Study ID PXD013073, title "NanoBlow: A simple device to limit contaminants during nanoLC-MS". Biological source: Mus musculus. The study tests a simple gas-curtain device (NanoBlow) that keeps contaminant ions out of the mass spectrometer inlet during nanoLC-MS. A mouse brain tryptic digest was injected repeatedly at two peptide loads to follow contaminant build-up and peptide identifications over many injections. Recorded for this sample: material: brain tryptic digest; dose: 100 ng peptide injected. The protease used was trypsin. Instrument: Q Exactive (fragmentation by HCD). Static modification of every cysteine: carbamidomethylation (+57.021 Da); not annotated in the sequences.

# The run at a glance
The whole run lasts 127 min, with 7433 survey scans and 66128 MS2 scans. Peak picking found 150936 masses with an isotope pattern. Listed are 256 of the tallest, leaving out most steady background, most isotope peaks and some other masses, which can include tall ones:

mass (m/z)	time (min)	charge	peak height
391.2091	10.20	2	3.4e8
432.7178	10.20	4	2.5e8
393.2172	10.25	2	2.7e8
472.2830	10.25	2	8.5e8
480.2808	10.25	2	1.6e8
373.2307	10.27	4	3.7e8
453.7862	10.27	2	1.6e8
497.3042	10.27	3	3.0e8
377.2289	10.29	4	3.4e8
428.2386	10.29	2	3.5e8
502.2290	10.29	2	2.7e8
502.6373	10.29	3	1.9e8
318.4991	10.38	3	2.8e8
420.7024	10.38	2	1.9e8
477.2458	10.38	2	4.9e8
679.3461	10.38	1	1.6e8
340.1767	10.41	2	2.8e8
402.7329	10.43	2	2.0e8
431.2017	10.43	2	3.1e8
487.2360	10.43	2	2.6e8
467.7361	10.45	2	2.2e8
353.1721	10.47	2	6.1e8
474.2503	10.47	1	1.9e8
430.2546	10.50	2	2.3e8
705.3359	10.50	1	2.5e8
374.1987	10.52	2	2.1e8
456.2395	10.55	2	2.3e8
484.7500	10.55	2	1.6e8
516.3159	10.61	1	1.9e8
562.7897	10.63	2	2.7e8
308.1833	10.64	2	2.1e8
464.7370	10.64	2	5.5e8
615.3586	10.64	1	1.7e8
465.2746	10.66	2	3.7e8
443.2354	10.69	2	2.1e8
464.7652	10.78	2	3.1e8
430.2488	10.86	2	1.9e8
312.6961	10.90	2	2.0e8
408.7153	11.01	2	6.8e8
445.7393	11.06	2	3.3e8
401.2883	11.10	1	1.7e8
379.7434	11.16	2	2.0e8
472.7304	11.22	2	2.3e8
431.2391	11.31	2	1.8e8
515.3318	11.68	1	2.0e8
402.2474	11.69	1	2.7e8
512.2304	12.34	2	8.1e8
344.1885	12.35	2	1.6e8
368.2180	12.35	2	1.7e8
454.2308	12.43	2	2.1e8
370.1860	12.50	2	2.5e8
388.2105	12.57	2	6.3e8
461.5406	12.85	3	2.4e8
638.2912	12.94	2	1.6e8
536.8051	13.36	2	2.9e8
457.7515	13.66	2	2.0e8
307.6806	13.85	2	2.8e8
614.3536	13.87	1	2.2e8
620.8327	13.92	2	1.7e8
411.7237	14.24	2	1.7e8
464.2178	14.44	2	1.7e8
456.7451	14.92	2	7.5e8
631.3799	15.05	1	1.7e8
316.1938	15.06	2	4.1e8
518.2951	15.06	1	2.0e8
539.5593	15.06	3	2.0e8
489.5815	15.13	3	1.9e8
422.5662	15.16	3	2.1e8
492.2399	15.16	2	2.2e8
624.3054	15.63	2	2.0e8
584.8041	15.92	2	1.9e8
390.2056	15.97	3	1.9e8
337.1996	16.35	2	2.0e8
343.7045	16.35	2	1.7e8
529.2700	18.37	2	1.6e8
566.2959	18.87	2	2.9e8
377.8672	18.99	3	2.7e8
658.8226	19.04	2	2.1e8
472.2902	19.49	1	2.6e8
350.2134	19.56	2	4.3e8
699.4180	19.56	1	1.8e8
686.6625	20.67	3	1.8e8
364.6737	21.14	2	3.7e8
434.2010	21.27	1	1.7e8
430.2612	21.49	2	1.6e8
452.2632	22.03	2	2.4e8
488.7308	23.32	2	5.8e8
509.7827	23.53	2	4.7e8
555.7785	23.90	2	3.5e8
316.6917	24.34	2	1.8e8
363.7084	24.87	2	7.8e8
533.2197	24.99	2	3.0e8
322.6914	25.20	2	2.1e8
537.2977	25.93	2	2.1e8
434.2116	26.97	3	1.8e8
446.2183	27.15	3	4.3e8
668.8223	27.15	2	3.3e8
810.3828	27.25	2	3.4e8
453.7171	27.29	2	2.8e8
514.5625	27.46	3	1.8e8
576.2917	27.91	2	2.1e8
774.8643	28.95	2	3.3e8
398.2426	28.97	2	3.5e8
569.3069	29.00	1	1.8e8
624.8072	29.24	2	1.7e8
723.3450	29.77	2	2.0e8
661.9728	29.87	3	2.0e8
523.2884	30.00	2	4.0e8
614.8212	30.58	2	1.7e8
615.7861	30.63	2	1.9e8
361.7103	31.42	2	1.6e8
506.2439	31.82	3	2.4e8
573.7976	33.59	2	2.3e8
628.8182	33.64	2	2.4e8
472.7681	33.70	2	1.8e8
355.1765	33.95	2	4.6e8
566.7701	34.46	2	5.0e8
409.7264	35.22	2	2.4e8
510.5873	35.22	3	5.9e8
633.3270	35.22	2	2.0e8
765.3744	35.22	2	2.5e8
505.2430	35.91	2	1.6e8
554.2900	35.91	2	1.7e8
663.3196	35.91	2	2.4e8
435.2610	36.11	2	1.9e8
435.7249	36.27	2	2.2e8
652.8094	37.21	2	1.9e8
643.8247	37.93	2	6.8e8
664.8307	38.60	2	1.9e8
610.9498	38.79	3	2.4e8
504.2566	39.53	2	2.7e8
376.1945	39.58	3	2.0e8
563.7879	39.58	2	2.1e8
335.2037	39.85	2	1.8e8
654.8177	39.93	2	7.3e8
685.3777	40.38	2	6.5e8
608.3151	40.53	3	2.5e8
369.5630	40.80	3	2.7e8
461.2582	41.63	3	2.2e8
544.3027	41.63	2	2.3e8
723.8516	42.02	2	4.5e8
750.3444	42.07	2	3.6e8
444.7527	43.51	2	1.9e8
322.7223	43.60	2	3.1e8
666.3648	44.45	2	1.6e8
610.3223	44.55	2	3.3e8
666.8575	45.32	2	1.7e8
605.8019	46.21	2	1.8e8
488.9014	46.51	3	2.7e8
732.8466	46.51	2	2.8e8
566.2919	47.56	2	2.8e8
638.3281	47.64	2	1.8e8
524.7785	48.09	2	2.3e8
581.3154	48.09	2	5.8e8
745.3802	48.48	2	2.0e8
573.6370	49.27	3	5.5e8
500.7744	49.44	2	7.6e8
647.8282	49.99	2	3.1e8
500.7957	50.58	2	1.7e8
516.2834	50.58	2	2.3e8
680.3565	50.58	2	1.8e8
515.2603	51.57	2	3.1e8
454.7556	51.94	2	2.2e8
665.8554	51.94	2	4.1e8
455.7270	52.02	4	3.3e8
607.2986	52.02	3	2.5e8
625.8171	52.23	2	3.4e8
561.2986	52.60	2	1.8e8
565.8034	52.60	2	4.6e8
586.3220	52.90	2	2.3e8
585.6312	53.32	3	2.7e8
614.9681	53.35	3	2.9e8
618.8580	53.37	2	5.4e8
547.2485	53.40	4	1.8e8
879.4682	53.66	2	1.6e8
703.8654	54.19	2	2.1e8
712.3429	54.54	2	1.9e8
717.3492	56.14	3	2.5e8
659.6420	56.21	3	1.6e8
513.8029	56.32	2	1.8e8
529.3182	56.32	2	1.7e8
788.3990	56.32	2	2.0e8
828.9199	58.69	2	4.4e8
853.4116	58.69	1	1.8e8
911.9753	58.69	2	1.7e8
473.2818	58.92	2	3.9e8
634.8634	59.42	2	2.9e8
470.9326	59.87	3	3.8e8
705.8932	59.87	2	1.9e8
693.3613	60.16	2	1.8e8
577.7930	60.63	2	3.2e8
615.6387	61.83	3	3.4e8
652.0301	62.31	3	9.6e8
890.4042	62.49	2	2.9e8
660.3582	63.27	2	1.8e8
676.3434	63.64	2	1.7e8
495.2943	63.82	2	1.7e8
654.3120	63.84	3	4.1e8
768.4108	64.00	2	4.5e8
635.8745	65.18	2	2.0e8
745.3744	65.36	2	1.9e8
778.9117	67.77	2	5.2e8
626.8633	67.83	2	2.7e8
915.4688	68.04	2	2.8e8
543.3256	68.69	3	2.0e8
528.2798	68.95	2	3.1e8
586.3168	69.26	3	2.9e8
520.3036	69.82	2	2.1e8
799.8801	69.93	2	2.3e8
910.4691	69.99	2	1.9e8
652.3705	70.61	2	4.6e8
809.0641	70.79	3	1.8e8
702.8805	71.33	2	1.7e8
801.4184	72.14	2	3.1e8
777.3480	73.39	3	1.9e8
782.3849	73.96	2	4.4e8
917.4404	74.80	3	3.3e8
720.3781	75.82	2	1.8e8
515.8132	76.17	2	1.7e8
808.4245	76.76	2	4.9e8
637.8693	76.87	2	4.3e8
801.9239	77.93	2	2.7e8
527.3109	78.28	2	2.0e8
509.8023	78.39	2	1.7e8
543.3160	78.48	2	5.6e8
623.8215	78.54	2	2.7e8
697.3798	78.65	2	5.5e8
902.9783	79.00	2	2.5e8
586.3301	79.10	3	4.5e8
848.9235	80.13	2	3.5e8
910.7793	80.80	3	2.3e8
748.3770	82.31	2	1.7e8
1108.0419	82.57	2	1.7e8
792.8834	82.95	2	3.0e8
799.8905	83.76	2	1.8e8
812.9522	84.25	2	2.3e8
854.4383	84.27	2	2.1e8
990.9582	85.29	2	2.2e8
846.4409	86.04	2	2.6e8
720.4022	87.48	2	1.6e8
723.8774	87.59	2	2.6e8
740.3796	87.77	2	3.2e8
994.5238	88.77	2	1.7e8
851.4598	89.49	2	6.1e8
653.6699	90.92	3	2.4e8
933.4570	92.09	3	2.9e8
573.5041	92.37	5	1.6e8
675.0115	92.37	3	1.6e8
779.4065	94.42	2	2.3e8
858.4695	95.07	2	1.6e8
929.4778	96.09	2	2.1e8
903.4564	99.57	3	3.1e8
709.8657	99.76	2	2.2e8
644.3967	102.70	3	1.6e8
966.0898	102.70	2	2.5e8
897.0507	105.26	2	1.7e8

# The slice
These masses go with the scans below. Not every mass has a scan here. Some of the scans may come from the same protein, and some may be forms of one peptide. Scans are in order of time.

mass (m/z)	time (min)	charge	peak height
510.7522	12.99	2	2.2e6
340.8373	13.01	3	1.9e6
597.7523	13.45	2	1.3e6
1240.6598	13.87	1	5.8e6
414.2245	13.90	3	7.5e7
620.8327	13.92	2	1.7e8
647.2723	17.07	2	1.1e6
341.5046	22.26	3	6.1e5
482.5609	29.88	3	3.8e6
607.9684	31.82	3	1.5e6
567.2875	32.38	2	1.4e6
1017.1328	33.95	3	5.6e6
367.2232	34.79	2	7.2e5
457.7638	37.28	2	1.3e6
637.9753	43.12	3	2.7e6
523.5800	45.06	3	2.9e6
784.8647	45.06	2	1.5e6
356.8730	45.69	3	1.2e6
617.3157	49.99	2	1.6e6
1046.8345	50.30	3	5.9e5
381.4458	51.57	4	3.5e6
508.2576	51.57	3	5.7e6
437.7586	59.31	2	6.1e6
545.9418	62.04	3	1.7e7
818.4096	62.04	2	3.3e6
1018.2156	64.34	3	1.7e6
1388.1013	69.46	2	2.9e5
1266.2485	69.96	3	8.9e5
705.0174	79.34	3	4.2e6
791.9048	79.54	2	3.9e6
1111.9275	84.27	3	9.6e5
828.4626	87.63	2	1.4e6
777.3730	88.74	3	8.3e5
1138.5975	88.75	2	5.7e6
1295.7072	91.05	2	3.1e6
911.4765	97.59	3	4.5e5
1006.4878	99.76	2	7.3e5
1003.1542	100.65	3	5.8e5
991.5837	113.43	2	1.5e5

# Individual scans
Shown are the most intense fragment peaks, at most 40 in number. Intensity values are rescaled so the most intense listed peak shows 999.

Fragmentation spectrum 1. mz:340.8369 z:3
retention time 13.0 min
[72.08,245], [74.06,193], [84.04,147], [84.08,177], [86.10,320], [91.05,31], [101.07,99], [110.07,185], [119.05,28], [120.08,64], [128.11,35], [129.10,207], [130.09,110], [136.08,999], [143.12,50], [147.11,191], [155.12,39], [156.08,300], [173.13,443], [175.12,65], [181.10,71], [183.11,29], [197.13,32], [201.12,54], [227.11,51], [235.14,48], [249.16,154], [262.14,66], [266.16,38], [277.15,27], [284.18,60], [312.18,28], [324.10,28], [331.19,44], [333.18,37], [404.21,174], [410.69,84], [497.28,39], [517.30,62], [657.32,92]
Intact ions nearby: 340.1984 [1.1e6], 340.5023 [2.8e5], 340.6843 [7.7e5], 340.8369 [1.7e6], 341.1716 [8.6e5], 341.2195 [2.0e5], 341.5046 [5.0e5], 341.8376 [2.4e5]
Peak annotations:
- y_1 +K, 147.11
- y_1(2+), 74.06
- y_4 +NVH, 497.28
- y_5 +C, 657.32
- y_6(2+) +Y, 410.69
- b_2 +TV, 201.12
- y_1-H2O, 129.10
- y_1-NH3, 130.09
- y_2-H2O, 266.16
- b_2-H2O, 183.11
- a_2, 173.13
- internal YC, 324.10
- immonium V, 72.08
- immonium K-NH3, 84.08
- immonium H, 110.07
- immonium Y, 136.08
First choice: TVYCNVHK, 0.99

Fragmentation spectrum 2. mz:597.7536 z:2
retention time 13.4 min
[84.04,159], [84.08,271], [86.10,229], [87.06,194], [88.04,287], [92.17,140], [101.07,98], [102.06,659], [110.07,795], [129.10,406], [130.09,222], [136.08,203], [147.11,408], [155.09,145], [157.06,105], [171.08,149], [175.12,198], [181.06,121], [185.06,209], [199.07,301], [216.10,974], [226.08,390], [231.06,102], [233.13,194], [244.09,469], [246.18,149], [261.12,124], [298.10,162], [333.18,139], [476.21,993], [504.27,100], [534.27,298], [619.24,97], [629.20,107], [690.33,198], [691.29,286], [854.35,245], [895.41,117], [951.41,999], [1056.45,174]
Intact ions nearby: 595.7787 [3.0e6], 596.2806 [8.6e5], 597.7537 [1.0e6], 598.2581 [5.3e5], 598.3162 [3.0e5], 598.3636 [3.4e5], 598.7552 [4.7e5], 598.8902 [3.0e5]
Peak annotations:
- y_1 +K, 147.11
- y_3 +GE, 333.18
- y_6 +END, 691.29
- y_7 +Y, 854.35
- y_8 +P, 951.41
- y_8(2+), 476.21
- b_2 +NE, 244.09
- y_1-H2O, 129.10
- y_1-NH3, 130.09
- b_2-H2O, 226.08
- a_1, 87.06
- a_2, 216.10
- internal PY-CO, 233.13
- internal PY, 261.12
- internal PYEND, 619.24
- immonium E-H2O, 84.04
- immonium K-NH3, 84.08
- immonium D, 88.04
- immonium E, 102.06
- immonium Y, 136.08
First choice: NEPYENDGEK, 0.99

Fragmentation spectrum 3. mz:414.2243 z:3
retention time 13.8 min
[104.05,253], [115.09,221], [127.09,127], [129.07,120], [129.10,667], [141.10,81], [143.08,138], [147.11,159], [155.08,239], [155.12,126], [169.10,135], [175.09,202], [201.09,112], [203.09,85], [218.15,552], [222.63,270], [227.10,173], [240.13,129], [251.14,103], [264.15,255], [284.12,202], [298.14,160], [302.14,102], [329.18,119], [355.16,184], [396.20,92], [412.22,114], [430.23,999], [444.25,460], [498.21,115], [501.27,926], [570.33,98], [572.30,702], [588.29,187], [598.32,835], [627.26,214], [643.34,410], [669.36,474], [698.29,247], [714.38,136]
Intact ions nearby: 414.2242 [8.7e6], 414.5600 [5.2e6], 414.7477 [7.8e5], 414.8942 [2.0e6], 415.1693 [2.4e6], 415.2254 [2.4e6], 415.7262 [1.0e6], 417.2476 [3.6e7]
Peak annotations:
- y_1 +K, 147.11
- y_2 +A, 218.15
- y_4 +PE, 444.25
- y_4(2+), 222.63
- y_5 +G, 501.27
- y_5(2+), 251.14
- y_6 +A, 572.30
- y_7 +A, 643.34
- y_8 +A, 714.38
- b_4, 430.23
- b_5(2+) +P, 264.15
- b_6 +A, 598.32
- b_7 +A, 669.36
- y_1-H2O, 129.10
- y_3-H2O, 329.18
- b_4-H2O, 412.22
- a_6, 570.33
- internal AA-CO, 115.09
- internal GP-CO, 127.09
- internal AG, 129.07
- internal AP-CO, 141.10
- internal AA, 143.08
- internal GP, 155.08
- internal AP, 169.10
- internal EA, 201.09
- internal PE, 227.10
- internal APA, 240.13
- internal GPE, 284.12
- internal EAP, 298.14
- internal TEA, 302.14
- internal AGPE, 355.16
First choice: KTEAPAAAGPEAK, 0.99

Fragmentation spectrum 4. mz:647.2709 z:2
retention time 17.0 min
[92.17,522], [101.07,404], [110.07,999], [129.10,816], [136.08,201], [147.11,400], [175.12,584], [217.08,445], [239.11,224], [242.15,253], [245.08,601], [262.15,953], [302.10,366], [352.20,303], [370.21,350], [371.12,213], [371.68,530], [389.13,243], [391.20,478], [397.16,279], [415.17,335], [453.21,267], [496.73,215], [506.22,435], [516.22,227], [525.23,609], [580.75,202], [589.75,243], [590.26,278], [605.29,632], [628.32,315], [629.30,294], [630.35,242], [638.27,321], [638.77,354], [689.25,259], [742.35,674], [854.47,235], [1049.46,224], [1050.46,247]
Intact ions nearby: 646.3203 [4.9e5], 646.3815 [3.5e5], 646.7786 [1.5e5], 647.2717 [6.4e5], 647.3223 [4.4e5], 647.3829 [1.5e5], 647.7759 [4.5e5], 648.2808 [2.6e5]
Peak annotations:
- y_1 +R, 175.12
- y_2 +S, 262.15
- y_3 +E, 391.20
- y_4 +D, 506.22
- y_5 +V, 605.29
- y_6 +H, 742.35
- y_6(2+), 371.68
- y_7(2+) +Y, 453.21
- y_8(2+) +S, 496.73
- y_9 +G, 1049.46
- y_9(2+), 525.23
- y_10(2+) +E, 589.75
- b_2 +DE, 245.08
- b_3 +G, 302.10
- b_4 +S, 389.13
- b_6 +YH, 689.25
- y_10-H2O(2+), 580.75
- b_4-H2O, 371.12
- a_2, 217.08
- precursor-H2O(2+), 638.27
- precursor-NH3(2+), 638.77
- immonium H, 110.07
- immonium Y, 136.08
- y_10(2+) M+1, 590.26
- y_9 M+1, 1050.46
First choice: DEGSYHVDESR, 0.99

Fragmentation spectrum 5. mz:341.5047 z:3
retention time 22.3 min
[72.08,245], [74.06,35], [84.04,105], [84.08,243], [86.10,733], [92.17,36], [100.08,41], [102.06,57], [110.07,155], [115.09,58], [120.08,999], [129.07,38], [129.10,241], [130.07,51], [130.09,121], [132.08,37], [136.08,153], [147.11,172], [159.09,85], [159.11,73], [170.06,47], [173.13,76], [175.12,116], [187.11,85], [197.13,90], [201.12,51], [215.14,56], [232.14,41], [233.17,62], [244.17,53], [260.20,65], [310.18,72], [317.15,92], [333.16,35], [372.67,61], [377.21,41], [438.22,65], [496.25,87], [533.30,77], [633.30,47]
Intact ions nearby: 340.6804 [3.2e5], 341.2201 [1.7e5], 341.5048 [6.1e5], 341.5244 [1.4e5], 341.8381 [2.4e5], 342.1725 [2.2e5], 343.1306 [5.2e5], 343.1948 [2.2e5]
Peak annotations:
- y_1 +K, 147.11
- y_1(2+), 74.06
- y_2 +Y, 310.18
- y_4 +GE, 496.25
- y_5 +H, 633.30
- y_5(2+), 317.15
- y_7(2+) +LE, 438.22
- y_1-H2O, 129.10
- y_1-NH3, 130.09
- y_6-H2O(2+), 372.67
- a_2, 233.17
- immonium E-H2O, 84.04
- immonium K-NH3, 84.08
- immonium L/I, 86.10
- immonium E, 102.06
- immonium H, 110.07
- immonium F, 120.08
- immonium Y, 136.08
First choice: FLEHGEYK, 0.99

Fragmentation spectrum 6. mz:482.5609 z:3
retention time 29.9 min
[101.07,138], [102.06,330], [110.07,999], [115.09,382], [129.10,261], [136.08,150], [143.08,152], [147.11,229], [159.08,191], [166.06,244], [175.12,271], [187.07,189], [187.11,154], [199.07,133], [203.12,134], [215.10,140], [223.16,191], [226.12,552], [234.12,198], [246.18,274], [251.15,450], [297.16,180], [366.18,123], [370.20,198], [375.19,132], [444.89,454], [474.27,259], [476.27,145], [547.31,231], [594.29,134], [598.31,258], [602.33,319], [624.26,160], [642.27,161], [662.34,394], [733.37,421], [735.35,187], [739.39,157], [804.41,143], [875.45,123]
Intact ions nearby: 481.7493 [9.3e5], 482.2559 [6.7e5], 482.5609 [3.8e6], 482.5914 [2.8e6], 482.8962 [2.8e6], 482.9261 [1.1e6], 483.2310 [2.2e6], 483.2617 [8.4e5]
Peak annotations:
- y_1 +K, 147.11
- y_2 +V, 246.18
- y_4 +TE, 476.27
- y_5 +A, 547.31
- y_6 +D, 662.34
- y_7 +A, 733.37
- y_8 +A, 804.41
- y_9 +A, 875.45
- b_6, 642.27
- y_1-H2O, 129.10
- b_2-H2O, 199.07
- b_6-H2O, 624.26
- a_1, 102.06
- internal PQA, 297.16
- immonium Q, 101.07
First choice: ESEPQAAADATEVK, 0.90
Likely co-fragmented peptide: LHDVELHQVAER, 3+, precursor 482.59. Ions: y_1 175.12, b_2 251.15, b_3 366.18, y_4 474.27, b_5 594.29, y_5 602.33, y_6 739.39

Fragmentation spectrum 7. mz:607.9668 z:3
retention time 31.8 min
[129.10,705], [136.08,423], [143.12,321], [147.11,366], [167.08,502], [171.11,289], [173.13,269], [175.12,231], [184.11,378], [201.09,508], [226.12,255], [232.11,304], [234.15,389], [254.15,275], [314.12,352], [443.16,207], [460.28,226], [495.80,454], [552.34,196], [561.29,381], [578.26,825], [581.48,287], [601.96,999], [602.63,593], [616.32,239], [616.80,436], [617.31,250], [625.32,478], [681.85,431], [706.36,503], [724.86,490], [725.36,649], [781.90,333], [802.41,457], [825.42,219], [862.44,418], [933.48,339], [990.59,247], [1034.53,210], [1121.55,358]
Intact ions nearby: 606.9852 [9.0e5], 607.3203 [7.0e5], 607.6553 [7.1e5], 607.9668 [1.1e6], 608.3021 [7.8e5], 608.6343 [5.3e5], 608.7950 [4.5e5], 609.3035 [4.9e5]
Peak annotations:
- y_1 +K, 147.11
- y_2 +S, 234.15
- y_5 +PSC, 578.26
- y_6 +K, 706.36
- y_8 +GV, 862.44
- y_9 +A, 933.48
- y_10 +T, 1034.53
- y_11 +S, 1121.55
- y_11(2+), 561.29
- y_12(2+) +Q, 625.32
- y_13(2+) +I, 681.85
- y_15(2+) +AE, 781.90
- y_1-H2O, 129.10
- y_12-H2O(2+), 616.32
- y_12-NH3(2+), 616.80
- b_3-NH3, 314.12
- b_4-NH3, 443.16
- a_2, 232.11
- precursor-H2O(3+), 601.96
- internal AE, 201.09
First choice: QMAEIQSTAGVKPSCSK, 0.99

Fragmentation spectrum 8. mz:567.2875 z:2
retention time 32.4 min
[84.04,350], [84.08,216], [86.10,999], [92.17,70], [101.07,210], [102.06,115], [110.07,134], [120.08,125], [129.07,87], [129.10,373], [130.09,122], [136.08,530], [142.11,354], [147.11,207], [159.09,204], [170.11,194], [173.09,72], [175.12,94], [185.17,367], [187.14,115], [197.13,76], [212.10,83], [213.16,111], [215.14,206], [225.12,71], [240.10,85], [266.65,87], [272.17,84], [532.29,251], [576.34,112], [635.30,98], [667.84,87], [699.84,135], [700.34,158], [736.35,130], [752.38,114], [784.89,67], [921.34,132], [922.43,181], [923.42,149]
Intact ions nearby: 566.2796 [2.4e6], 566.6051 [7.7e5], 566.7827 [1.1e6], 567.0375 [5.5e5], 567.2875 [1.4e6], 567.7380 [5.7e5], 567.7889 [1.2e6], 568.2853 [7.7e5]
Peak annotations:
- y_1 +K, 147.11
- y_6, 576.34
- y_1-H2O, 129.10
- y_1-NH3, 130.09
- b_2-H2O, 225.12
- a_1, 102.06
- a_2, 215.14
- immonium E-H2O, 84.04
- immonium K-NH3, 84.08
- immonium L/I, 86.10
First choice: ELDAEASGTLK, 0.60

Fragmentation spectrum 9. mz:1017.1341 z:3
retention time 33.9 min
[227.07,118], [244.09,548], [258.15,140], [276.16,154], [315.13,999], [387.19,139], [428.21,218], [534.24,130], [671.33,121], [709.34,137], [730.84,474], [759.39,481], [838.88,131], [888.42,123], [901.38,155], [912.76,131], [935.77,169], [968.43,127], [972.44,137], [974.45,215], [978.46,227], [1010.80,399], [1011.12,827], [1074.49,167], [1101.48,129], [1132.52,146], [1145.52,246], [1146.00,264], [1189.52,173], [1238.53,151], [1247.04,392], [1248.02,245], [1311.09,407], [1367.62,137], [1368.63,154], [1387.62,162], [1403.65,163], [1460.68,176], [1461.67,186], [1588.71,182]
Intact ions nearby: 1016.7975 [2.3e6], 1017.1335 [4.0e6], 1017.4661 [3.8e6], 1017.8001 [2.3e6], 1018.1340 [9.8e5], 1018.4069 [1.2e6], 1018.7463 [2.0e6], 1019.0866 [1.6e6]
Peak annotations: none made
First choice: unassigned

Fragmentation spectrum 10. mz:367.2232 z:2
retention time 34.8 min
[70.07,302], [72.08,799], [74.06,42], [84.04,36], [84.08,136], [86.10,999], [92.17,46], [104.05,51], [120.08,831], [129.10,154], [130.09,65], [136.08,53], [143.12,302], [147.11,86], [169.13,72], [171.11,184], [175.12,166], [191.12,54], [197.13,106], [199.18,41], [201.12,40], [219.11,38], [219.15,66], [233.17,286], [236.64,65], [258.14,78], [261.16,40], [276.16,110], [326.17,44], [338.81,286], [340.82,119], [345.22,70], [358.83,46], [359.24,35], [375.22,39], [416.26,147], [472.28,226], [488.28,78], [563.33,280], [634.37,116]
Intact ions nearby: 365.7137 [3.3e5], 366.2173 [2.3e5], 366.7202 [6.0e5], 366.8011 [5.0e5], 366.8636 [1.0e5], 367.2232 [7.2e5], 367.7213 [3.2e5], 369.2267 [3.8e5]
Peak annotations:
- y_1 +R, 175.12
- y_3 +GL, 345.22
- y_4 +A, 416.26
- y_5 +F, 563.33
- b_2 +LG, 171.11
- a_2, 143.12
- internal FA-CO, 191.12
- internal FA, 219.11
- immonium L/I, 86.10
- immonium F, 120.08
First choice: LGFAGLR, 0.45; or VAFAAVR, 0.15
Different peptides fit this precursor.

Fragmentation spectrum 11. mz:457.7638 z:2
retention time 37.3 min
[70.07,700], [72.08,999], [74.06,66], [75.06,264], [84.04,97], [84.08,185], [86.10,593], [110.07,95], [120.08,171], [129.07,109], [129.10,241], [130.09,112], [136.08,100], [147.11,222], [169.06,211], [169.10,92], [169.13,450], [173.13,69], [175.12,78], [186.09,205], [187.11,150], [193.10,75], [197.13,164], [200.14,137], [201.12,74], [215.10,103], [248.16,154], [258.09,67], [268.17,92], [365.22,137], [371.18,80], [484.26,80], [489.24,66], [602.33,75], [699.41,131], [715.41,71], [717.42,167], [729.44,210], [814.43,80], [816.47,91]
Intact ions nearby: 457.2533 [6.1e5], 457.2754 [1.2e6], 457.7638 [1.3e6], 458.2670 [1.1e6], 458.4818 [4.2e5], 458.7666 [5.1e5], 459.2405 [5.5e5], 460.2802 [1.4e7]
Peak annotations:
- y_1 +K, 147.11
- y_6, 729.44
- y_6(2+), 365.22
- b_2 +GQ, 186.09
- y_1-H2O, 129.10
- y_1-NH3, 130.09
- b_2-NH3, 169.06
- internal PC, 258.09
- internal PCI, 371.18
- internal PCIL, 484.26
- immonium P, 70.07
- immonium V, 72.08
- immonium Q-NH3, 84.04
- immonium K-NH3, 84.08
- immonium L/I, 86.10
First choice: GQPCILVK, 0.85

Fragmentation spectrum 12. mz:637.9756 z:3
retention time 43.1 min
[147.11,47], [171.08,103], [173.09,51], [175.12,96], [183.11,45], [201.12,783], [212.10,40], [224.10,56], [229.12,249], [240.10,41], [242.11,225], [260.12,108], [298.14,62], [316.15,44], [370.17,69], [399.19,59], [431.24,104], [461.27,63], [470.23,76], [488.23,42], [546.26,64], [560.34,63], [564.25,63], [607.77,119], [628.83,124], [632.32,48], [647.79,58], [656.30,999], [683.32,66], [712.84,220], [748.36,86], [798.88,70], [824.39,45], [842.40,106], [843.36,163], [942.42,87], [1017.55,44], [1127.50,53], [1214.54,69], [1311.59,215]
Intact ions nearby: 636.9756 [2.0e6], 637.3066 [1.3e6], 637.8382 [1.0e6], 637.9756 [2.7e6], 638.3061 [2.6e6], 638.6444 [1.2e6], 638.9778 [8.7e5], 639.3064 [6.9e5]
Peak annotations:
- y_1 +R, 175.12
- y_3 +QQ, 431.24
- y_4 +D, 546.26
- y_5 +H, 683.32
- y_7 +VC, 942.42
- y_9 +GQ, 1127.50
- y_9(2+), 564.25
- y_10 +S, 1214.54
- y_10(2+), 607.77
- y_11 +P, 1311.59
- y_11(2+), 656.30
- y_12(2+) +L, 712.84
- y_13(2+) +A, 748.36
- y_14(2+) +T, 798.88
- y_15(2+) +S, 842.40
- b_2 +DL, 229.12
- b_3 +S, 316.15
- b_5 +TA, 488.23
- b_3-H2O, 298.14
- b_4-H2O, 399.19
- b_5-H2O, 470.23
- a_2, 201.12
- internal TA, 173.09
- internal PSG-H2O, 224.10
- internal PSG, 242.11
- internal STA, 260.12
- internal PSGQ, 370.17
First choice: DLSTALPSGQVCHDQQR, 0.99

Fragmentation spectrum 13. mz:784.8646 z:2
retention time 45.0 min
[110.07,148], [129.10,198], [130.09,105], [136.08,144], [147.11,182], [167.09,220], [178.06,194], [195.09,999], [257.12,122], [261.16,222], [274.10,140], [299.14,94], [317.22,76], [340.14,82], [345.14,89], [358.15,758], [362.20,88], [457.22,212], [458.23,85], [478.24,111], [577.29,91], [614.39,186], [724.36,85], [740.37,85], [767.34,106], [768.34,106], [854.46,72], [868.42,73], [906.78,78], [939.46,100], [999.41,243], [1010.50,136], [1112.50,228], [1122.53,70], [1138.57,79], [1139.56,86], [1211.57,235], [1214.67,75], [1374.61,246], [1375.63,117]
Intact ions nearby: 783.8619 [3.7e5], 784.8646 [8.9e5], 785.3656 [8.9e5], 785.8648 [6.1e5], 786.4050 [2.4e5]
Peak annotations:
- y_1 +K, 147.11
- y_2 +N, 261.16
- y_3 +T, 362.20
- y_6 +GSA, 577.29
- y_7 +F, 724.36
- y_9 +CD, 999.41
- y_10 +L, 1112.50
- y_11 +V, 1211.57
- b_2 +GH, 195.09
- b_3 +Y, 358.15
- b_4 +V, 457.22
- y_1-H2O, 129.10
- y_1-NH3, 130.09
- b_3-H2O, 340.14
- a_2, 167.09
- immonium H, 110.07
- immonium Y, 136.08
First choice: GHYVLCDFGSATNK, 0.99

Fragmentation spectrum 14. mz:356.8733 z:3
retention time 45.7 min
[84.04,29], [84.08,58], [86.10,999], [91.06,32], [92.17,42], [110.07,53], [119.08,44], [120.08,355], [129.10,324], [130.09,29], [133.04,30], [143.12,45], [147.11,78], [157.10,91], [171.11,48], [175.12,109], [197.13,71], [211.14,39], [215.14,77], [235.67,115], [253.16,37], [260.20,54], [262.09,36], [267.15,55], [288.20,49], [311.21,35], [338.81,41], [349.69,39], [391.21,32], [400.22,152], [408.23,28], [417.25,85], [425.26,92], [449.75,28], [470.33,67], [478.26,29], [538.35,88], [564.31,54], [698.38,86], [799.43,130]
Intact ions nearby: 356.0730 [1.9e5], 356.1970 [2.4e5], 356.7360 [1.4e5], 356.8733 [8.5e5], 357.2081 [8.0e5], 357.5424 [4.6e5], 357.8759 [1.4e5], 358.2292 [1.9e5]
Peak annotations:
- y_1 +R, 175.12
- y_2 +I, 288.20
- y_3 +H, 425.26
- y_4 +I, 538.35
- y_5 +C, 698.38
- y_5(2+), 349.69
- y_6 +T, 799.43
- y_6(2+), 400.22
- y_7(2+) +V, 449.75
- y_8(2+) +G, 478.26
- b_2 +LG, 171.11
- b_7(2+), 391.21
- a_2, 143.12
- internal GV-CO, 129.10
- internal GV, 157.10
- internal TC, 262.09
- immonium L/I, 86.10
- immonium H, 110.07
- immonium C(cam), 133.04
First choice: LGVTCIHIR, 0.99

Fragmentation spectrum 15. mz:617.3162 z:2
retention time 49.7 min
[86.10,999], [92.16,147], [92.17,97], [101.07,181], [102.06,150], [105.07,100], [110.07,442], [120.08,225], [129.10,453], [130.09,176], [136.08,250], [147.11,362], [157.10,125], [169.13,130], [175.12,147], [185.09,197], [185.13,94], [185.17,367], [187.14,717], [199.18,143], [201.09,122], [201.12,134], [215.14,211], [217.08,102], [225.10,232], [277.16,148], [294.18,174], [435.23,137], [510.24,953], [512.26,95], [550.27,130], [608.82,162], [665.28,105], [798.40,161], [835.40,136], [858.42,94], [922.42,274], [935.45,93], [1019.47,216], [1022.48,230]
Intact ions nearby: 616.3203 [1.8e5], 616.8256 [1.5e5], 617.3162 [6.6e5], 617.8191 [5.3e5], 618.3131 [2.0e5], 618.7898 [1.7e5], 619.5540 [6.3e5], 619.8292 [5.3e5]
Peak annotations:
- y_1 +R, 175.12
- y_3 +YP, 435.23
- y_4 +D, 550.27
- y_5 +D, 665.28
- y_7 +GL, 835.40
- y_8 +S, 922.42
- y_9 +P, 1019.47
- y_9(2+), 510.24
- b_2 +TL, 215.14
- b_3-H2O, 294.18
- a_2, 187.14
- internal PS-CO, 157.10
- internal PS, 185.09
- immonium L/I, 86.10
- immonium Y, 136.08
First choice: TLPSGLDDYPR, 0.99

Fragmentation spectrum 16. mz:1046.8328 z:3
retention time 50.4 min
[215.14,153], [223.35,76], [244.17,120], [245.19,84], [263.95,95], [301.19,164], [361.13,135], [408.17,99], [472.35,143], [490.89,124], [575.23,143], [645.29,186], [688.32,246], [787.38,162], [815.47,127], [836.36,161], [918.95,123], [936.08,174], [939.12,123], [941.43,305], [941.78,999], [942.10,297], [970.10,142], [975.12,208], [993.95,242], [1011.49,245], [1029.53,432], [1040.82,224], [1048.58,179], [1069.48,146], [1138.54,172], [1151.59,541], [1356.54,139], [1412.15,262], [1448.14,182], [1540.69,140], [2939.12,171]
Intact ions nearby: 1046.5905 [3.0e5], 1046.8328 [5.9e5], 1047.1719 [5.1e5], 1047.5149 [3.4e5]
Peak annotations:
- y_2 +PK, 244.17
- y_3 +G, 301.19
- y_10, 1151.59
- y_15(2+), 918.95
- y_17(2+) +GQ, 1011.49
- y_25(3+), 941.43
- y_26(3+) +T, 975.12
- b_2 +TL, 215.14
- b_18(2+), 993.95
- precursor-NH3(3+), 1040.82
First choice: TLTPGGHAEHDGQPYCHKPCYGILFGPK via the M+1 peak, 0.55

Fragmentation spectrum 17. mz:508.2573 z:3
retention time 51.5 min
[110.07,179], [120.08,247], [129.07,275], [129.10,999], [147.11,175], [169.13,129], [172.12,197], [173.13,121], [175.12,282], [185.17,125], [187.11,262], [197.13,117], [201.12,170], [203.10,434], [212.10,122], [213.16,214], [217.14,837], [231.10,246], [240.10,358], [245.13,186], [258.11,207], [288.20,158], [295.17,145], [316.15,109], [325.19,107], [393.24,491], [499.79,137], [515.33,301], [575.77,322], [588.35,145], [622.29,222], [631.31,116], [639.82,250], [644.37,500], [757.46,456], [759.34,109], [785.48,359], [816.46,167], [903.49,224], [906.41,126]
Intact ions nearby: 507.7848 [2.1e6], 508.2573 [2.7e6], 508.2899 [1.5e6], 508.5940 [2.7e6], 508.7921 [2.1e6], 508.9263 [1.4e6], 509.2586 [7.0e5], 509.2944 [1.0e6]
Peak annotations:
- y_1 +K, 147.11
- y_5, 622.29
- y_6 +H, 759.34
- y_7 +F, 906.41
- y_9(2+) +PF, 575.77
- y_10(2+) +K, 639.82
- b_2 +MI, 245.13
- b_10(2+), 631.31
- y_1-H2O, 129.10
- a_2, 217.14
- immonium H, 110.07
- immonium F, 120.08
First choice: MIKPFFHSLCDK, 0.99

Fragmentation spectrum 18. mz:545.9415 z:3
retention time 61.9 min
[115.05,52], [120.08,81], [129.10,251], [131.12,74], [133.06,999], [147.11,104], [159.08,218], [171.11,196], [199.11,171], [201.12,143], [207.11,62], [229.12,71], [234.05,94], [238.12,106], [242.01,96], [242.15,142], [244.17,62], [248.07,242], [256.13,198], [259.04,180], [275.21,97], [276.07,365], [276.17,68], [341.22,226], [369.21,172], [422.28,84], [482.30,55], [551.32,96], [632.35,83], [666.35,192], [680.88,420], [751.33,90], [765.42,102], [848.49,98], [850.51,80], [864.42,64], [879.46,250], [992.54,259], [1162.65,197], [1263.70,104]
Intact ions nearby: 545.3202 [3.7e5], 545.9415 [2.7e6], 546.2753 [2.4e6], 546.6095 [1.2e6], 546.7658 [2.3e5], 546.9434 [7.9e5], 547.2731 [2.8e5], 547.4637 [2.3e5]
Peak annotations:
- y_1 +K, 147.11
- y_2 +K, 275.21
- y_3 +F, 422.28
- y_4 +E, 551.32
- y_5 +D, 666.35
- y_6 +V, 765.42
- y_7 +N, 879.46
- y_8 +L, 992.54
- y_10 +GI, 1162.65
- y_11 +T, 1263.70
- y_11(2+), 632.35
- y_12(2+) +P, 680.88
- b_2 +DC, 276.07
- y_1-H2O, 129.10
- a_2, 248.07
- internal TG, 159.08
- internal GI, 171.11
- internal PT, 199.11
- internal PTG-H2O, 238.12
- internal PTG, 256.13
- internal FK, 276.17
- internal ILN, 341.22
- internal PTGI, 369.21
- internal PTGIL, 482.30
- immonium F, 120.08
First choice: DCPTGILNVDEFKK, 0.99

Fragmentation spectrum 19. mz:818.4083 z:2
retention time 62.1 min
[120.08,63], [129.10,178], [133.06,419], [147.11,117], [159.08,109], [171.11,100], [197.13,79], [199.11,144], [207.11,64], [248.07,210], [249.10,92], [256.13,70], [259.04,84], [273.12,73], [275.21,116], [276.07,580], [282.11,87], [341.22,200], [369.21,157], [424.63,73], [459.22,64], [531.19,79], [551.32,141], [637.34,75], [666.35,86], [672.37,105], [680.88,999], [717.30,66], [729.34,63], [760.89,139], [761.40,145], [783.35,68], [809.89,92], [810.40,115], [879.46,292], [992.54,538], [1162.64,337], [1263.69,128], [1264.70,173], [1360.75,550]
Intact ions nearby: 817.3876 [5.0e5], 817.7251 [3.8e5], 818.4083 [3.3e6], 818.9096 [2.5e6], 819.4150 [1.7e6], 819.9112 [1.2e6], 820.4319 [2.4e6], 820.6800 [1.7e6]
The same neutral mass as scan 18, in a different charge state and at about the same time. Recurring here: scan 18's y_2, y_4, y_5, y_7, y_8, y_10, y_11 and y_12(2+).
Peak annotations:
- y_1 +K, 147.11
- y_2 +K, 275.21
- y_4 +EF, 551.32
- y_5 +D, 666.35
- y_7 +NV, 879.46
- y_8 +L, 992.54
- y_10 +GI, 1162.64
- y_11 +T, 1263.69
- y_12 +P, 1360.75
- y_12(2+), 680.88
- y_13(2+) +C, 760.89
- b_2 +DC, 276.07
- b_5 +PTG, 531.19
- y_1-H2O, 129.10
- y_12-NH3(2+), 672.37
- a_2, 248.07
- precursor-NH3(2+), 809.89
- internal TG, 159.08
- internal GI, 171.11
- internal PT, 199.11
- internal PTG, 256.13
- internal ILN, 341.22
- internal PTGI, 369.21
- immonium F, 120.08
- y_13(2+) M+1, 761.40
- y_11 M+1, 1264.70
First choice: DCPTGILNVDEFKK, 0.99

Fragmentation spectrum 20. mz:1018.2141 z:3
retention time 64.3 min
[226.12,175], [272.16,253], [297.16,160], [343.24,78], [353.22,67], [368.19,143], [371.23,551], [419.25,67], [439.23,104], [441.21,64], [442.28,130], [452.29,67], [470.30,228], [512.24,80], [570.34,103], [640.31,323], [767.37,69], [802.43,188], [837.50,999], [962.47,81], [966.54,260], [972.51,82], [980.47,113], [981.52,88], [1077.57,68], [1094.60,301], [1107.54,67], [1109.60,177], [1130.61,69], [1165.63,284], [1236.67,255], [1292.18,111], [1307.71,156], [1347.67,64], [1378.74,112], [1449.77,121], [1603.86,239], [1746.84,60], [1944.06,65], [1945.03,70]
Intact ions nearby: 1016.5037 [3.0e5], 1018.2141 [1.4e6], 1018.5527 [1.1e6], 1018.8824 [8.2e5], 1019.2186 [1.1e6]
Peak annotations:
- y_4, 442.28
- y_5 +Q, 570.34
- y_8 +PGI, 837.50
- y_8(2+), 419.25
- y_9 +E, 966.54
- y_10 +Q, 1094.60
- y_11 +A, 1165.63
- y_12 +A, 1236.67
- y_13 +A, 1307.71
- y_16 +PQA, 1603.86
- y_16(2+), 802.43
- y_20, 1944.06
- y_20(2+), 972.51
- y_26(2+), 1292.18
- b_3 +TAV, 272.16
- b_4 +V, 371.23
- b_5 +V, 470.30
- b_10, 981.52
- b_11 +Q, 1109.60
- b_14 +PAT, 1378.74
- b_15 +A, 1449.77
- y_10-NH3, 1077.57
- b_4-H2O, 353.22
- b_5-H2O, 452.29
- a_4, 343.24
- internal PQ, 226.12
- internal AQP, 297.16
- internal AQPA, 368.19
- internal PQAAA, 439.23
- internal PQSQ, 441.21
- internal PQSQA, 512.24
- internal PQSQAQ, 640.31
First choice: TAVVVPQSQAQPATAPQAAAAQEPGIQAPVR, 0.99

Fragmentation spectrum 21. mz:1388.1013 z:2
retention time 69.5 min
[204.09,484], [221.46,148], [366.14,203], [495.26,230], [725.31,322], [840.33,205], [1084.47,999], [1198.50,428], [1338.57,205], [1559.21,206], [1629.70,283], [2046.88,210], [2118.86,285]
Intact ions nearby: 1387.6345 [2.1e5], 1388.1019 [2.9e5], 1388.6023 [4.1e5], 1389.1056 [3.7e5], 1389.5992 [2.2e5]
Peak annotations:
- y_4, 495.26
- y_6 +DD, 725.31
- y_7 +D, 840.33
- y_9 +PF, 1084.47
- y_10 +N, 1198.50
- y_14, 1629.70
First choice: TSQQNVSNASEGSTWNPFDDDNFSK, 0.90

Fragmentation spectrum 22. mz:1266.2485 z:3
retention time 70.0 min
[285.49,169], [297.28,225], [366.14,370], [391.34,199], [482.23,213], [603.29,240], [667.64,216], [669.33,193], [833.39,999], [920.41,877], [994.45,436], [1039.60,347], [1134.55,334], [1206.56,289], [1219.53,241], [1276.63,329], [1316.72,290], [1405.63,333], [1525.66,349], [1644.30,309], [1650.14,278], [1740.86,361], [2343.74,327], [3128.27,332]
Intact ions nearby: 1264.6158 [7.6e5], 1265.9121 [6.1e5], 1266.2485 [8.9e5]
Peak annotations:
- y_7, 833.39
- y_8 +S, 920.41
- y_18(2+), 994.45
- b_5, 482.23
- b_11, 1134.55
- b_13 +AA, 1276.63
- b_14 +E, 1405.63
First choice: APSPEPPTEEVAAETNSTPDDLEAQDALSPETTEEK via the M+1 peak, 0.50; or APSPEPPTEEVAAETN[Deamidated]STPDDLEAQDALSPETTEEK, 0.10
The extra dalton could be deamidation or an isotope peak.

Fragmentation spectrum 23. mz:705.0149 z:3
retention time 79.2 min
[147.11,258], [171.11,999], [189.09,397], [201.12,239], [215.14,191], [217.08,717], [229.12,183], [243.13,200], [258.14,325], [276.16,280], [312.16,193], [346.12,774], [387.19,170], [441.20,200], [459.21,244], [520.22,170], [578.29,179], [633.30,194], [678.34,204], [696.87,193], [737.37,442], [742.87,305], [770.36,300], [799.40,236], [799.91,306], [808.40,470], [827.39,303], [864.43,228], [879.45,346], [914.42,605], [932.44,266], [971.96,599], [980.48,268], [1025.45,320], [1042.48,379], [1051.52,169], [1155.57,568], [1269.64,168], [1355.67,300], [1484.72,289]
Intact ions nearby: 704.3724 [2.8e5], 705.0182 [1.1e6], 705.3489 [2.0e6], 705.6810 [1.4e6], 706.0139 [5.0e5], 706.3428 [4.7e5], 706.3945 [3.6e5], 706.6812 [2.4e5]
Peak annotations:
- y_1 +K, 147.11
- y_2 +E, 276.16
- y_4 +DE, 520.22
- y_5 +L, 633.30
- y_7 +GH, 827.39
- y_8 +S, 914.42
- y_9 +Q, 1042.48
- y_10 +L, 1155.57
- y_10(2+), 578.29
- y_12 +SI, 1355.67
- y_12(2+), 678.34
- y_13 +E, 1484.72
- y_13(2+), 742.87
- y_14(2+) +I, 799.40
- y_17(2+) +SEE, 971.96
- b_2 +AV, 171.11
- b_3 +S, 258.14
- b_4 +E, 387.19
- y_9-NH3, 1025.45
- internal SE-CO, 189.09
- internal SI, 201.12
- internal EI-CO, 215.14
- internal SE, 217.08
- internal LD, 229.12
- internal EI, 243.13
- internal SEE, 346.12
- internal SEEI, 459.21
- y_14(2+) M+1, 799.91
First choice: AVSEEIESILQSGHLDEEK, 0.99

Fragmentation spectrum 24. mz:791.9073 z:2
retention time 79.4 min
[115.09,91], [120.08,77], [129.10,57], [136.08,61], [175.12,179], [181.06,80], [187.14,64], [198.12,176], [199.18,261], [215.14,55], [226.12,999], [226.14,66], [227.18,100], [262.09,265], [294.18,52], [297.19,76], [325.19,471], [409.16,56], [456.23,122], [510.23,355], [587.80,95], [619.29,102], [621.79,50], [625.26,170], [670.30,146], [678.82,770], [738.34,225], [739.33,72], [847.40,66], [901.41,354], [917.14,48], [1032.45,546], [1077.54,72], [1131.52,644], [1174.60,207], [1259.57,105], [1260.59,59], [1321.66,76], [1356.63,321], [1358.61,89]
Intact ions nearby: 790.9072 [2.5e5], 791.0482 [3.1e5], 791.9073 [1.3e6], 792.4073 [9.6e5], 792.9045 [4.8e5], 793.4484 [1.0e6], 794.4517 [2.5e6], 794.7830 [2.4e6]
Peak annotations:
- y_1 +R, 175.12
- y_4 +GYD, 510.23
- y_5 +D, 625.26
- y_6 +L, 738.34
- y_7 +Y, 901.41
- y_8 +M, 1032.45
- y_9 +V, 1131.52
- y_10 +Q, 1259.57
- y_11 +P, 1356.63
- y_11(2+), 678.82
- b_2 +LL, 227.18
- y_11-NH3(2+), 670.30
- a_2, 199.18
- internal PQ-CO, 198.12
- internal PQ, 226.12
- internal PQV, 325.19
- internal PQVM, 456.23
- internal PQVMY, 619.29
- immonium Y, 136.08
First choice: LLPQVMYLDGYDR, 0.99

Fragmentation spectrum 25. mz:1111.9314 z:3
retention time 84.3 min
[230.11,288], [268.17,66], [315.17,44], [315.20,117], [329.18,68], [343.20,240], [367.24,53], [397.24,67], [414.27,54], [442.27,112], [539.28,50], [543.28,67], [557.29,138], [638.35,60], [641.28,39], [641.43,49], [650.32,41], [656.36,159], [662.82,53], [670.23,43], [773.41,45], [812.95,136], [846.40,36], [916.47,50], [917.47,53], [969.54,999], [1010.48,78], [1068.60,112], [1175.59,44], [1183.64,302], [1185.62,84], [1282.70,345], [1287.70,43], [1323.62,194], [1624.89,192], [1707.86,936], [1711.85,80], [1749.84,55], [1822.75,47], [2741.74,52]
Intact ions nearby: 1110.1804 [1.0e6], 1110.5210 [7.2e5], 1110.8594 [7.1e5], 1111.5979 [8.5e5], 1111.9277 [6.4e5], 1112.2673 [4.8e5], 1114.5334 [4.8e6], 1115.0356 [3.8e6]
Peak annotations:
- y_17, 1711.85
First choice: SFLLDHLLSGLPSLESGDSGRPRAEGSLPGIR, 0.30

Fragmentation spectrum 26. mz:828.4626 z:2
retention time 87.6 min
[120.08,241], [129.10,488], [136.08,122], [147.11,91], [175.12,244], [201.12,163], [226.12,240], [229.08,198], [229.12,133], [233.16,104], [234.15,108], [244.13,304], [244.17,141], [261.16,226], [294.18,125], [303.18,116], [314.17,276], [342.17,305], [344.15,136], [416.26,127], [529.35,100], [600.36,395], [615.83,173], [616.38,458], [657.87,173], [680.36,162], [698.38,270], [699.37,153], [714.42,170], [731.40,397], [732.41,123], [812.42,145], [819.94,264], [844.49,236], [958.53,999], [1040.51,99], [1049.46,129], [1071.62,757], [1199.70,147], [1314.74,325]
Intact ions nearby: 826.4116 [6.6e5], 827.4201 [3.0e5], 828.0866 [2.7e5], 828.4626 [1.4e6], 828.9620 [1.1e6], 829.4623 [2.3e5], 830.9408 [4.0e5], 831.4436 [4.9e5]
Peak annotations:
- y_1 +R, 175.12
- y_2 +Q, 303.18
- y_3 +I, 416.26
- y_4 +I, 529.35
- y_5 +S, 616.38
- y_7 +ID, 844.49
- y_8 +N, 958.53
- y_9 +L, 1071.62
- y_10(2+) +K, 600.36
- y_11 +D, 1314.74
- y_11(2+), 657.87
- y_12(2+) +I, 714.42
- b_2 +[Acetyl]-AD, 229.08
- b_3 +I, 342.17
- b_6 +DKL, 698.38
- b_7 +N, 812.42
- b_6-H2O, 680.36
- a_3, 314.17
- precursor-NH3(2+), 819.94
- internal SI, 201.12
- internal DI, 229.12
- internal DK, 244.13
- internal DID, 344.15
First choice: [Acetyl]-ADIDKLNIDSIIQR, 0.99

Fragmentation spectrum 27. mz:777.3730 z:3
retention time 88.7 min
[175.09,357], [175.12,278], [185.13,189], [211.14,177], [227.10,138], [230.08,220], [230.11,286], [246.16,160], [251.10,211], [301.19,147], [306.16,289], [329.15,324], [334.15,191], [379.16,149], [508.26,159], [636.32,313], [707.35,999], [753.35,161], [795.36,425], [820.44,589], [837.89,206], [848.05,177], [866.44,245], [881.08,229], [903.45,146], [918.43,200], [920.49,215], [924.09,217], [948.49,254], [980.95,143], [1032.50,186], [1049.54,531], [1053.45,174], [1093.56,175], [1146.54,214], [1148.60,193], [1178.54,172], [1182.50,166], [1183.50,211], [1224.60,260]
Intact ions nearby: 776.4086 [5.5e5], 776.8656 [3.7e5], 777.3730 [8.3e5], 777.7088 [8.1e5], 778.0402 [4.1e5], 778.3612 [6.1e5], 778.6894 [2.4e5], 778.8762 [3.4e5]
Peak annotations:
- y_1 +R, 175.12
- y_2 +M, 306.16
- y_4 +TT, 508.26
- y_5 +Q, 636.32
- y_6 +A, 707.35
- y_7 +L, 820.44
- y_8 +Q, 948.49
- y_9 +T, 1049.54
- b_4, 379.16
- b_11, 1182.50
- y_16-NH3(2+), 918.43
- internal LA, 185.13
- internal PE, 227.10
- internal TQ, 230.11
- internal SY, 251.10
- b_11 M+1, 1183.50
First choice: ASYGVEDPEYAVTQLAQTTMR, 0.99

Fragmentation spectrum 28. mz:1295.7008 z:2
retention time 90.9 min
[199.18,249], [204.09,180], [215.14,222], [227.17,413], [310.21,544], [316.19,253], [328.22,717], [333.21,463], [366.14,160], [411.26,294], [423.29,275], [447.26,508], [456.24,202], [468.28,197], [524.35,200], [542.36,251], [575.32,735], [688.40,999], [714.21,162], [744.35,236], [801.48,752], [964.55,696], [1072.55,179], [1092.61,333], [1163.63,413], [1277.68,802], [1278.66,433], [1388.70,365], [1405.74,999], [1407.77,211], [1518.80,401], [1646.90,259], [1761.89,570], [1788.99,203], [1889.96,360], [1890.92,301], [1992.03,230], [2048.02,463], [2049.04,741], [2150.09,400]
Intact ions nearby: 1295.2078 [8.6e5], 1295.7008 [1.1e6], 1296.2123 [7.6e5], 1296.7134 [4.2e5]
Peak annotations:
- y_3 +SVK, 333.21
- y_4 +N, 447.26
- y_5 +Q, 575.32
- y_6 +L, 688.40
- y_7 +L, 801.48
- y_8 +Y, 964.55
- y_9 +Q, 1092.61
- y_10 +A, 1163.63
- y_11 +N, 1277.68
- y_12 +Q, 1405.74
- y_13 +I, 1518.80
- y_14 +Q, 1646.90
- y_15 +D, 1761.89
- y_16 +Q[Deamidated], 1890.92
- y_17 +T, 1992.03
- y_18 +G, 2049.04
- y_19 +T, 2150.09
- b_2 +II, 227.17
- b_3 +T, 328.22
- b_5 +IT, 542.36
- b_10, 1072.55
- y_3-NH3, 316.19
- y_12-NH3, 1388.70
- b_3-H2O, 310.21
- b_4-H2O, 423.29
- b_5-H2O, 524.35
- a_2, 199.18
- internal IT, 215.14
First choice: IITITGTQ[Deamidated]DQIQNAQYLLQNSVK, 0.85

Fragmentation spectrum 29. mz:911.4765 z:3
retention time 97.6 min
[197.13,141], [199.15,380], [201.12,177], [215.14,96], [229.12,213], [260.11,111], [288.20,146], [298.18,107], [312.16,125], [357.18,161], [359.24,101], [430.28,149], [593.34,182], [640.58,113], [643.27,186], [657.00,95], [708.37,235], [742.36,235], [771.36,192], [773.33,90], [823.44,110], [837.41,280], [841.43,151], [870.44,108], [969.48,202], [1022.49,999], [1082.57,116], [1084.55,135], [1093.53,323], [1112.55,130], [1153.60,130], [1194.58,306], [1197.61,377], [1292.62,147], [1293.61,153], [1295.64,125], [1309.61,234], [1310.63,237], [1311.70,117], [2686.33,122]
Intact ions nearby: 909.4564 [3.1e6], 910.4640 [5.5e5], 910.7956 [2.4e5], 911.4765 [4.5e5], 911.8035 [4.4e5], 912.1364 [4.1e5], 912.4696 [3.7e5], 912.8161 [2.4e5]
Peak annotations:
- y_2 +IR, 288.20
- y_3 +A, 359.24
- y_4 +A, 430.28
- y_5 +Y, 593.34
- y_6 +D, 708.37
- y_7 +E, 837.41
- y_9 +GQ, 1022.49
- y_10 +A, 1093.53
- y_11 +T, 1194.58
- y_12 +D, 1309.61
- b_2 +VV, 199.15
- b_7, 742.36
- b_8 +V, 841.43
- b_9 +Q, 969.48
- b_10 +I, 1082.57
- b_11 +D, 1197.61
- internal LD-CO, 201.12
- internal LD, 229.12
- internal EVQ, 357.18
First choice: VVLDGEEVQIDILDTAGQEDYAAIR, 0.90

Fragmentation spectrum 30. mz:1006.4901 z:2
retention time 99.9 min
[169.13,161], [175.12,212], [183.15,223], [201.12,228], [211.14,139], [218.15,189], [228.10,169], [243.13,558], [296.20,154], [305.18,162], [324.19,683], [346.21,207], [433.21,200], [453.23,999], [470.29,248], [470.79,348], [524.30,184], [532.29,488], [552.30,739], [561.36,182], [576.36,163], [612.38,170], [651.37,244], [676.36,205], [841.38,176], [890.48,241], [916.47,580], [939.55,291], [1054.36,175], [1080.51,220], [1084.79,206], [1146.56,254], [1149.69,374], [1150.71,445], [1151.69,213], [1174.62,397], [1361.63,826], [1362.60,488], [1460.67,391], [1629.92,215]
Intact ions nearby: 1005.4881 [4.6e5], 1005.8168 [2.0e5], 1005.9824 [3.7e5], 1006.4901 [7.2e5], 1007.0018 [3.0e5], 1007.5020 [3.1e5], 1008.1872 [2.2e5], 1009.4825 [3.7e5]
Peak annotations:
- y_2 +AK, 218.15
- y_3 +Q, 346.21
- y_4 +W, 532.29
- y_7 +PTW, 916.47
- y_11, 1361.63
- y_12 +V, 1460.67
- b_3 +[Gln->pyro-Glu]-QVL, 324.19
- b_4 +E, 453.23
- b_5 +V, 552.30
- b_6 +V, 651.37
- y_2-NH3, 201.12
- a_3, 296.20
- internal LE, 243.13
First choice: [Gln->pyro-Glu]-QVLEVVSQDDPTWWQAK, 0.99

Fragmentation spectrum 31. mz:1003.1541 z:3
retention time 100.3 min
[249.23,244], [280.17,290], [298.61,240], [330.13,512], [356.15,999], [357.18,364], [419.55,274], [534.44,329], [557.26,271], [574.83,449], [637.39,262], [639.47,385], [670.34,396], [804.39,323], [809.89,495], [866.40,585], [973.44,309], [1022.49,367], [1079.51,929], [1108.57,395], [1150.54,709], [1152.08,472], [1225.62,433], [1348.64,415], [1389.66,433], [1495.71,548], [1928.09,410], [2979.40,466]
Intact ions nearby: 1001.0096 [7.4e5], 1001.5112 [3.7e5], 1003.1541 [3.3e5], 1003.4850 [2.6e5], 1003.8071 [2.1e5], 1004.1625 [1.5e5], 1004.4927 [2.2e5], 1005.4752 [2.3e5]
Peak annotations:
- y_7, 866.40
- y_9 +GV, 1022.49
- y_10 +G, 1079.51
- y_11 +A, 1150.54
- y_15(2+), 809.89
- b_3 +DVD, 330.13
- b_5 +VQ, 557.26
- b_6 +I, 670.34
- b_12, 1389.66
- internal PEE, 356.15
- internal QID, 357.18
First choice: DVDVQIDQEAYLPEEIAGGVEIYNGDR, 0.90

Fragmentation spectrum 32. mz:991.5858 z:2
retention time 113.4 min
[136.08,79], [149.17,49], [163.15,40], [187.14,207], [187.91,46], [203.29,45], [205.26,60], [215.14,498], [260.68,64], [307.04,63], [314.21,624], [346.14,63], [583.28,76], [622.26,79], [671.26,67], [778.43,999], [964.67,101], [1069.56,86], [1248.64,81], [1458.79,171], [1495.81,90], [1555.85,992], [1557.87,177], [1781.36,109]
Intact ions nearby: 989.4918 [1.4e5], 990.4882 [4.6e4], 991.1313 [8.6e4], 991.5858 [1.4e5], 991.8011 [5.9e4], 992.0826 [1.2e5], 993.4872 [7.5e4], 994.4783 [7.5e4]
Peak annotations:
- y_11, 1248.64
- y_13 +PL, 1458.79
- y_14 +P, 1555.85
- y_14(2+), 778.43
- b_2 +TI, 215.14
- b_3 +V, 314.21
- a_2, 187.14
First choice: TIVLPPLTDQTMIGTLLR, 0.90

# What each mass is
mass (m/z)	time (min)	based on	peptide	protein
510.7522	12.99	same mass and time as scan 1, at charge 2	TVYCNVHK	Trim28
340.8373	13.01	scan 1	TVYCNVHK	Trim28
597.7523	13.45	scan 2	NEPYENDGEK	Pitpnb
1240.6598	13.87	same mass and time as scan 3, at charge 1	KTEAPAAAGPEAK	Basp1
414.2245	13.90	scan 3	KTEAPAAAGPEAK	Basp1
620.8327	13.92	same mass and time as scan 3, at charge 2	KTEAPAAAGPEAK	Basp1
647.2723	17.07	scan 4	DEGSYHVDESR	Nrxn1
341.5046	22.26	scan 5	FLEHGEYK	Mpp3
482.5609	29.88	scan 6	ESEPQAAADATEVK	Basp1
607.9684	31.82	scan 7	QMAEIQSTAGVKPSCSK	Nrxn1
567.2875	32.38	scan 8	ELDAEASGTLK (uncertain)	Unc13a, if the peptide is right
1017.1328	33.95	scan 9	unknown	-
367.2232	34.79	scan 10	LGFAGLR (only a guess)	-
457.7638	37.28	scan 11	GQPCILVK	Atp1b3
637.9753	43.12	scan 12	DLSTALPSGQVCHDQQR	Nckipsd
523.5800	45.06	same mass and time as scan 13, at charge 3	GHYVLCDFGSATNK	Aak1
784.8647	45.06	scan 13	GHYVLCDFGSATNK	Aak1
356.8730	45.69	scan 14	LGVTCIHIR	Mdp1
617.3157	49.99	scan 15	TLPSGLDDYPR	Mogs
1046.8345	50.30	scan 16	TLTPGGHAEHDGQPYCHKPCYGILFGPK via the M+1 peak (uncertain)	Crip2, if the peptide is right
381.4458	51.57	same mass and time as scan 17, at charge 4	MIKPFFHSLCDK	Txn
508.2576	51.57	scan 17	MIKPFFHSLCDK	Txn
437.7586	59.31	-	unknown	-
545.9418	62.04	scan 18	DCPTGILNVDEFKK	Hpca
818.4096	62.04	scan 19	DCPTGILNVDEFKK	Hpca
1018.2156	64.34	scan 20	TAVVVPQSQAQPATAPQAAAAQEPGIQAPVR	a variant or close relative of Aak1
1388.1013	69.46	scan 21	TSQQNVSNASEGSTWNPFDDDNFSK	Aak1
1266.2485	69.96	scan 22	APSPEPPTEEVAAETNSTPDDLEAQDALSPETTEEK via the M+1 peak (only a guess)	Nckipsd, if the peptide is right
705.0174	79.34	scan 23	AVSEEIESILQSGHLDEEK	Scrn3
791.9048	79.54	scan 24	LLPQVMYLDGYDR	Anp32a
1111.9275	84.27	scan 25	SFLLDHLLSGLPSLESGDSGRPRAEGSLPGIR (only a guess)	-
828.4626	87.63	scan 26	[Acetyl]-ADIDKLNIDSIIQR	Ppp1cc
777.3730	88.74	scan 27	ASYGVEDPEYAVTQLAQTTMR	Stoml2
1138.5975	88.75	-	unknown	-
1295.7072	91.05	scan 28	IITITGTQ[Deamidated]DQIQNAQYLLQNSVK	Hnrnpk
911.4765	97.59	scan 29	VVLDGEEVQIDILDTAGQEDYAAIR	Rala (or a close relative)
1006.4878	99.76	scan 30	[Gln->pyro-Glu]-QVLEVVSQDDPTWWQAK	Mpp3
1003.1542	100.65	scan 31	DVDVQIDQEAYLPEEIAGGVEIYNGDR	Atp6v1e1
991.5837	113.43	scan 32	TIVLPPLTDQTMIGTLLR	Unc13a

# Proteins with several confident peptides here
- Scans 3 and 6: 2 peptides of Brain acid soluble protein 1 (Basp1, Q91XV3). These scans cover residues 39-52 and 147-159 of its 226 residues.
- Scans 4 and 7: 2 peptides of Neurexin-1 (Nrxn1, Q9CS84). These scans cover residues 665-681 and 1466-1476 of its 1514 residues.
- Scans 5 and 30: 2 peptides of MAGUK p55 subfamily member 3 (Mpp3, O88910). These scans cover residues 258-274 and 451-458 of its 568 residues.
- Scans 13, 20 and 21: 3 peptides of AP2-associated protein kinase 1 (Aak1, Q3UHJ0) or of its close relatives.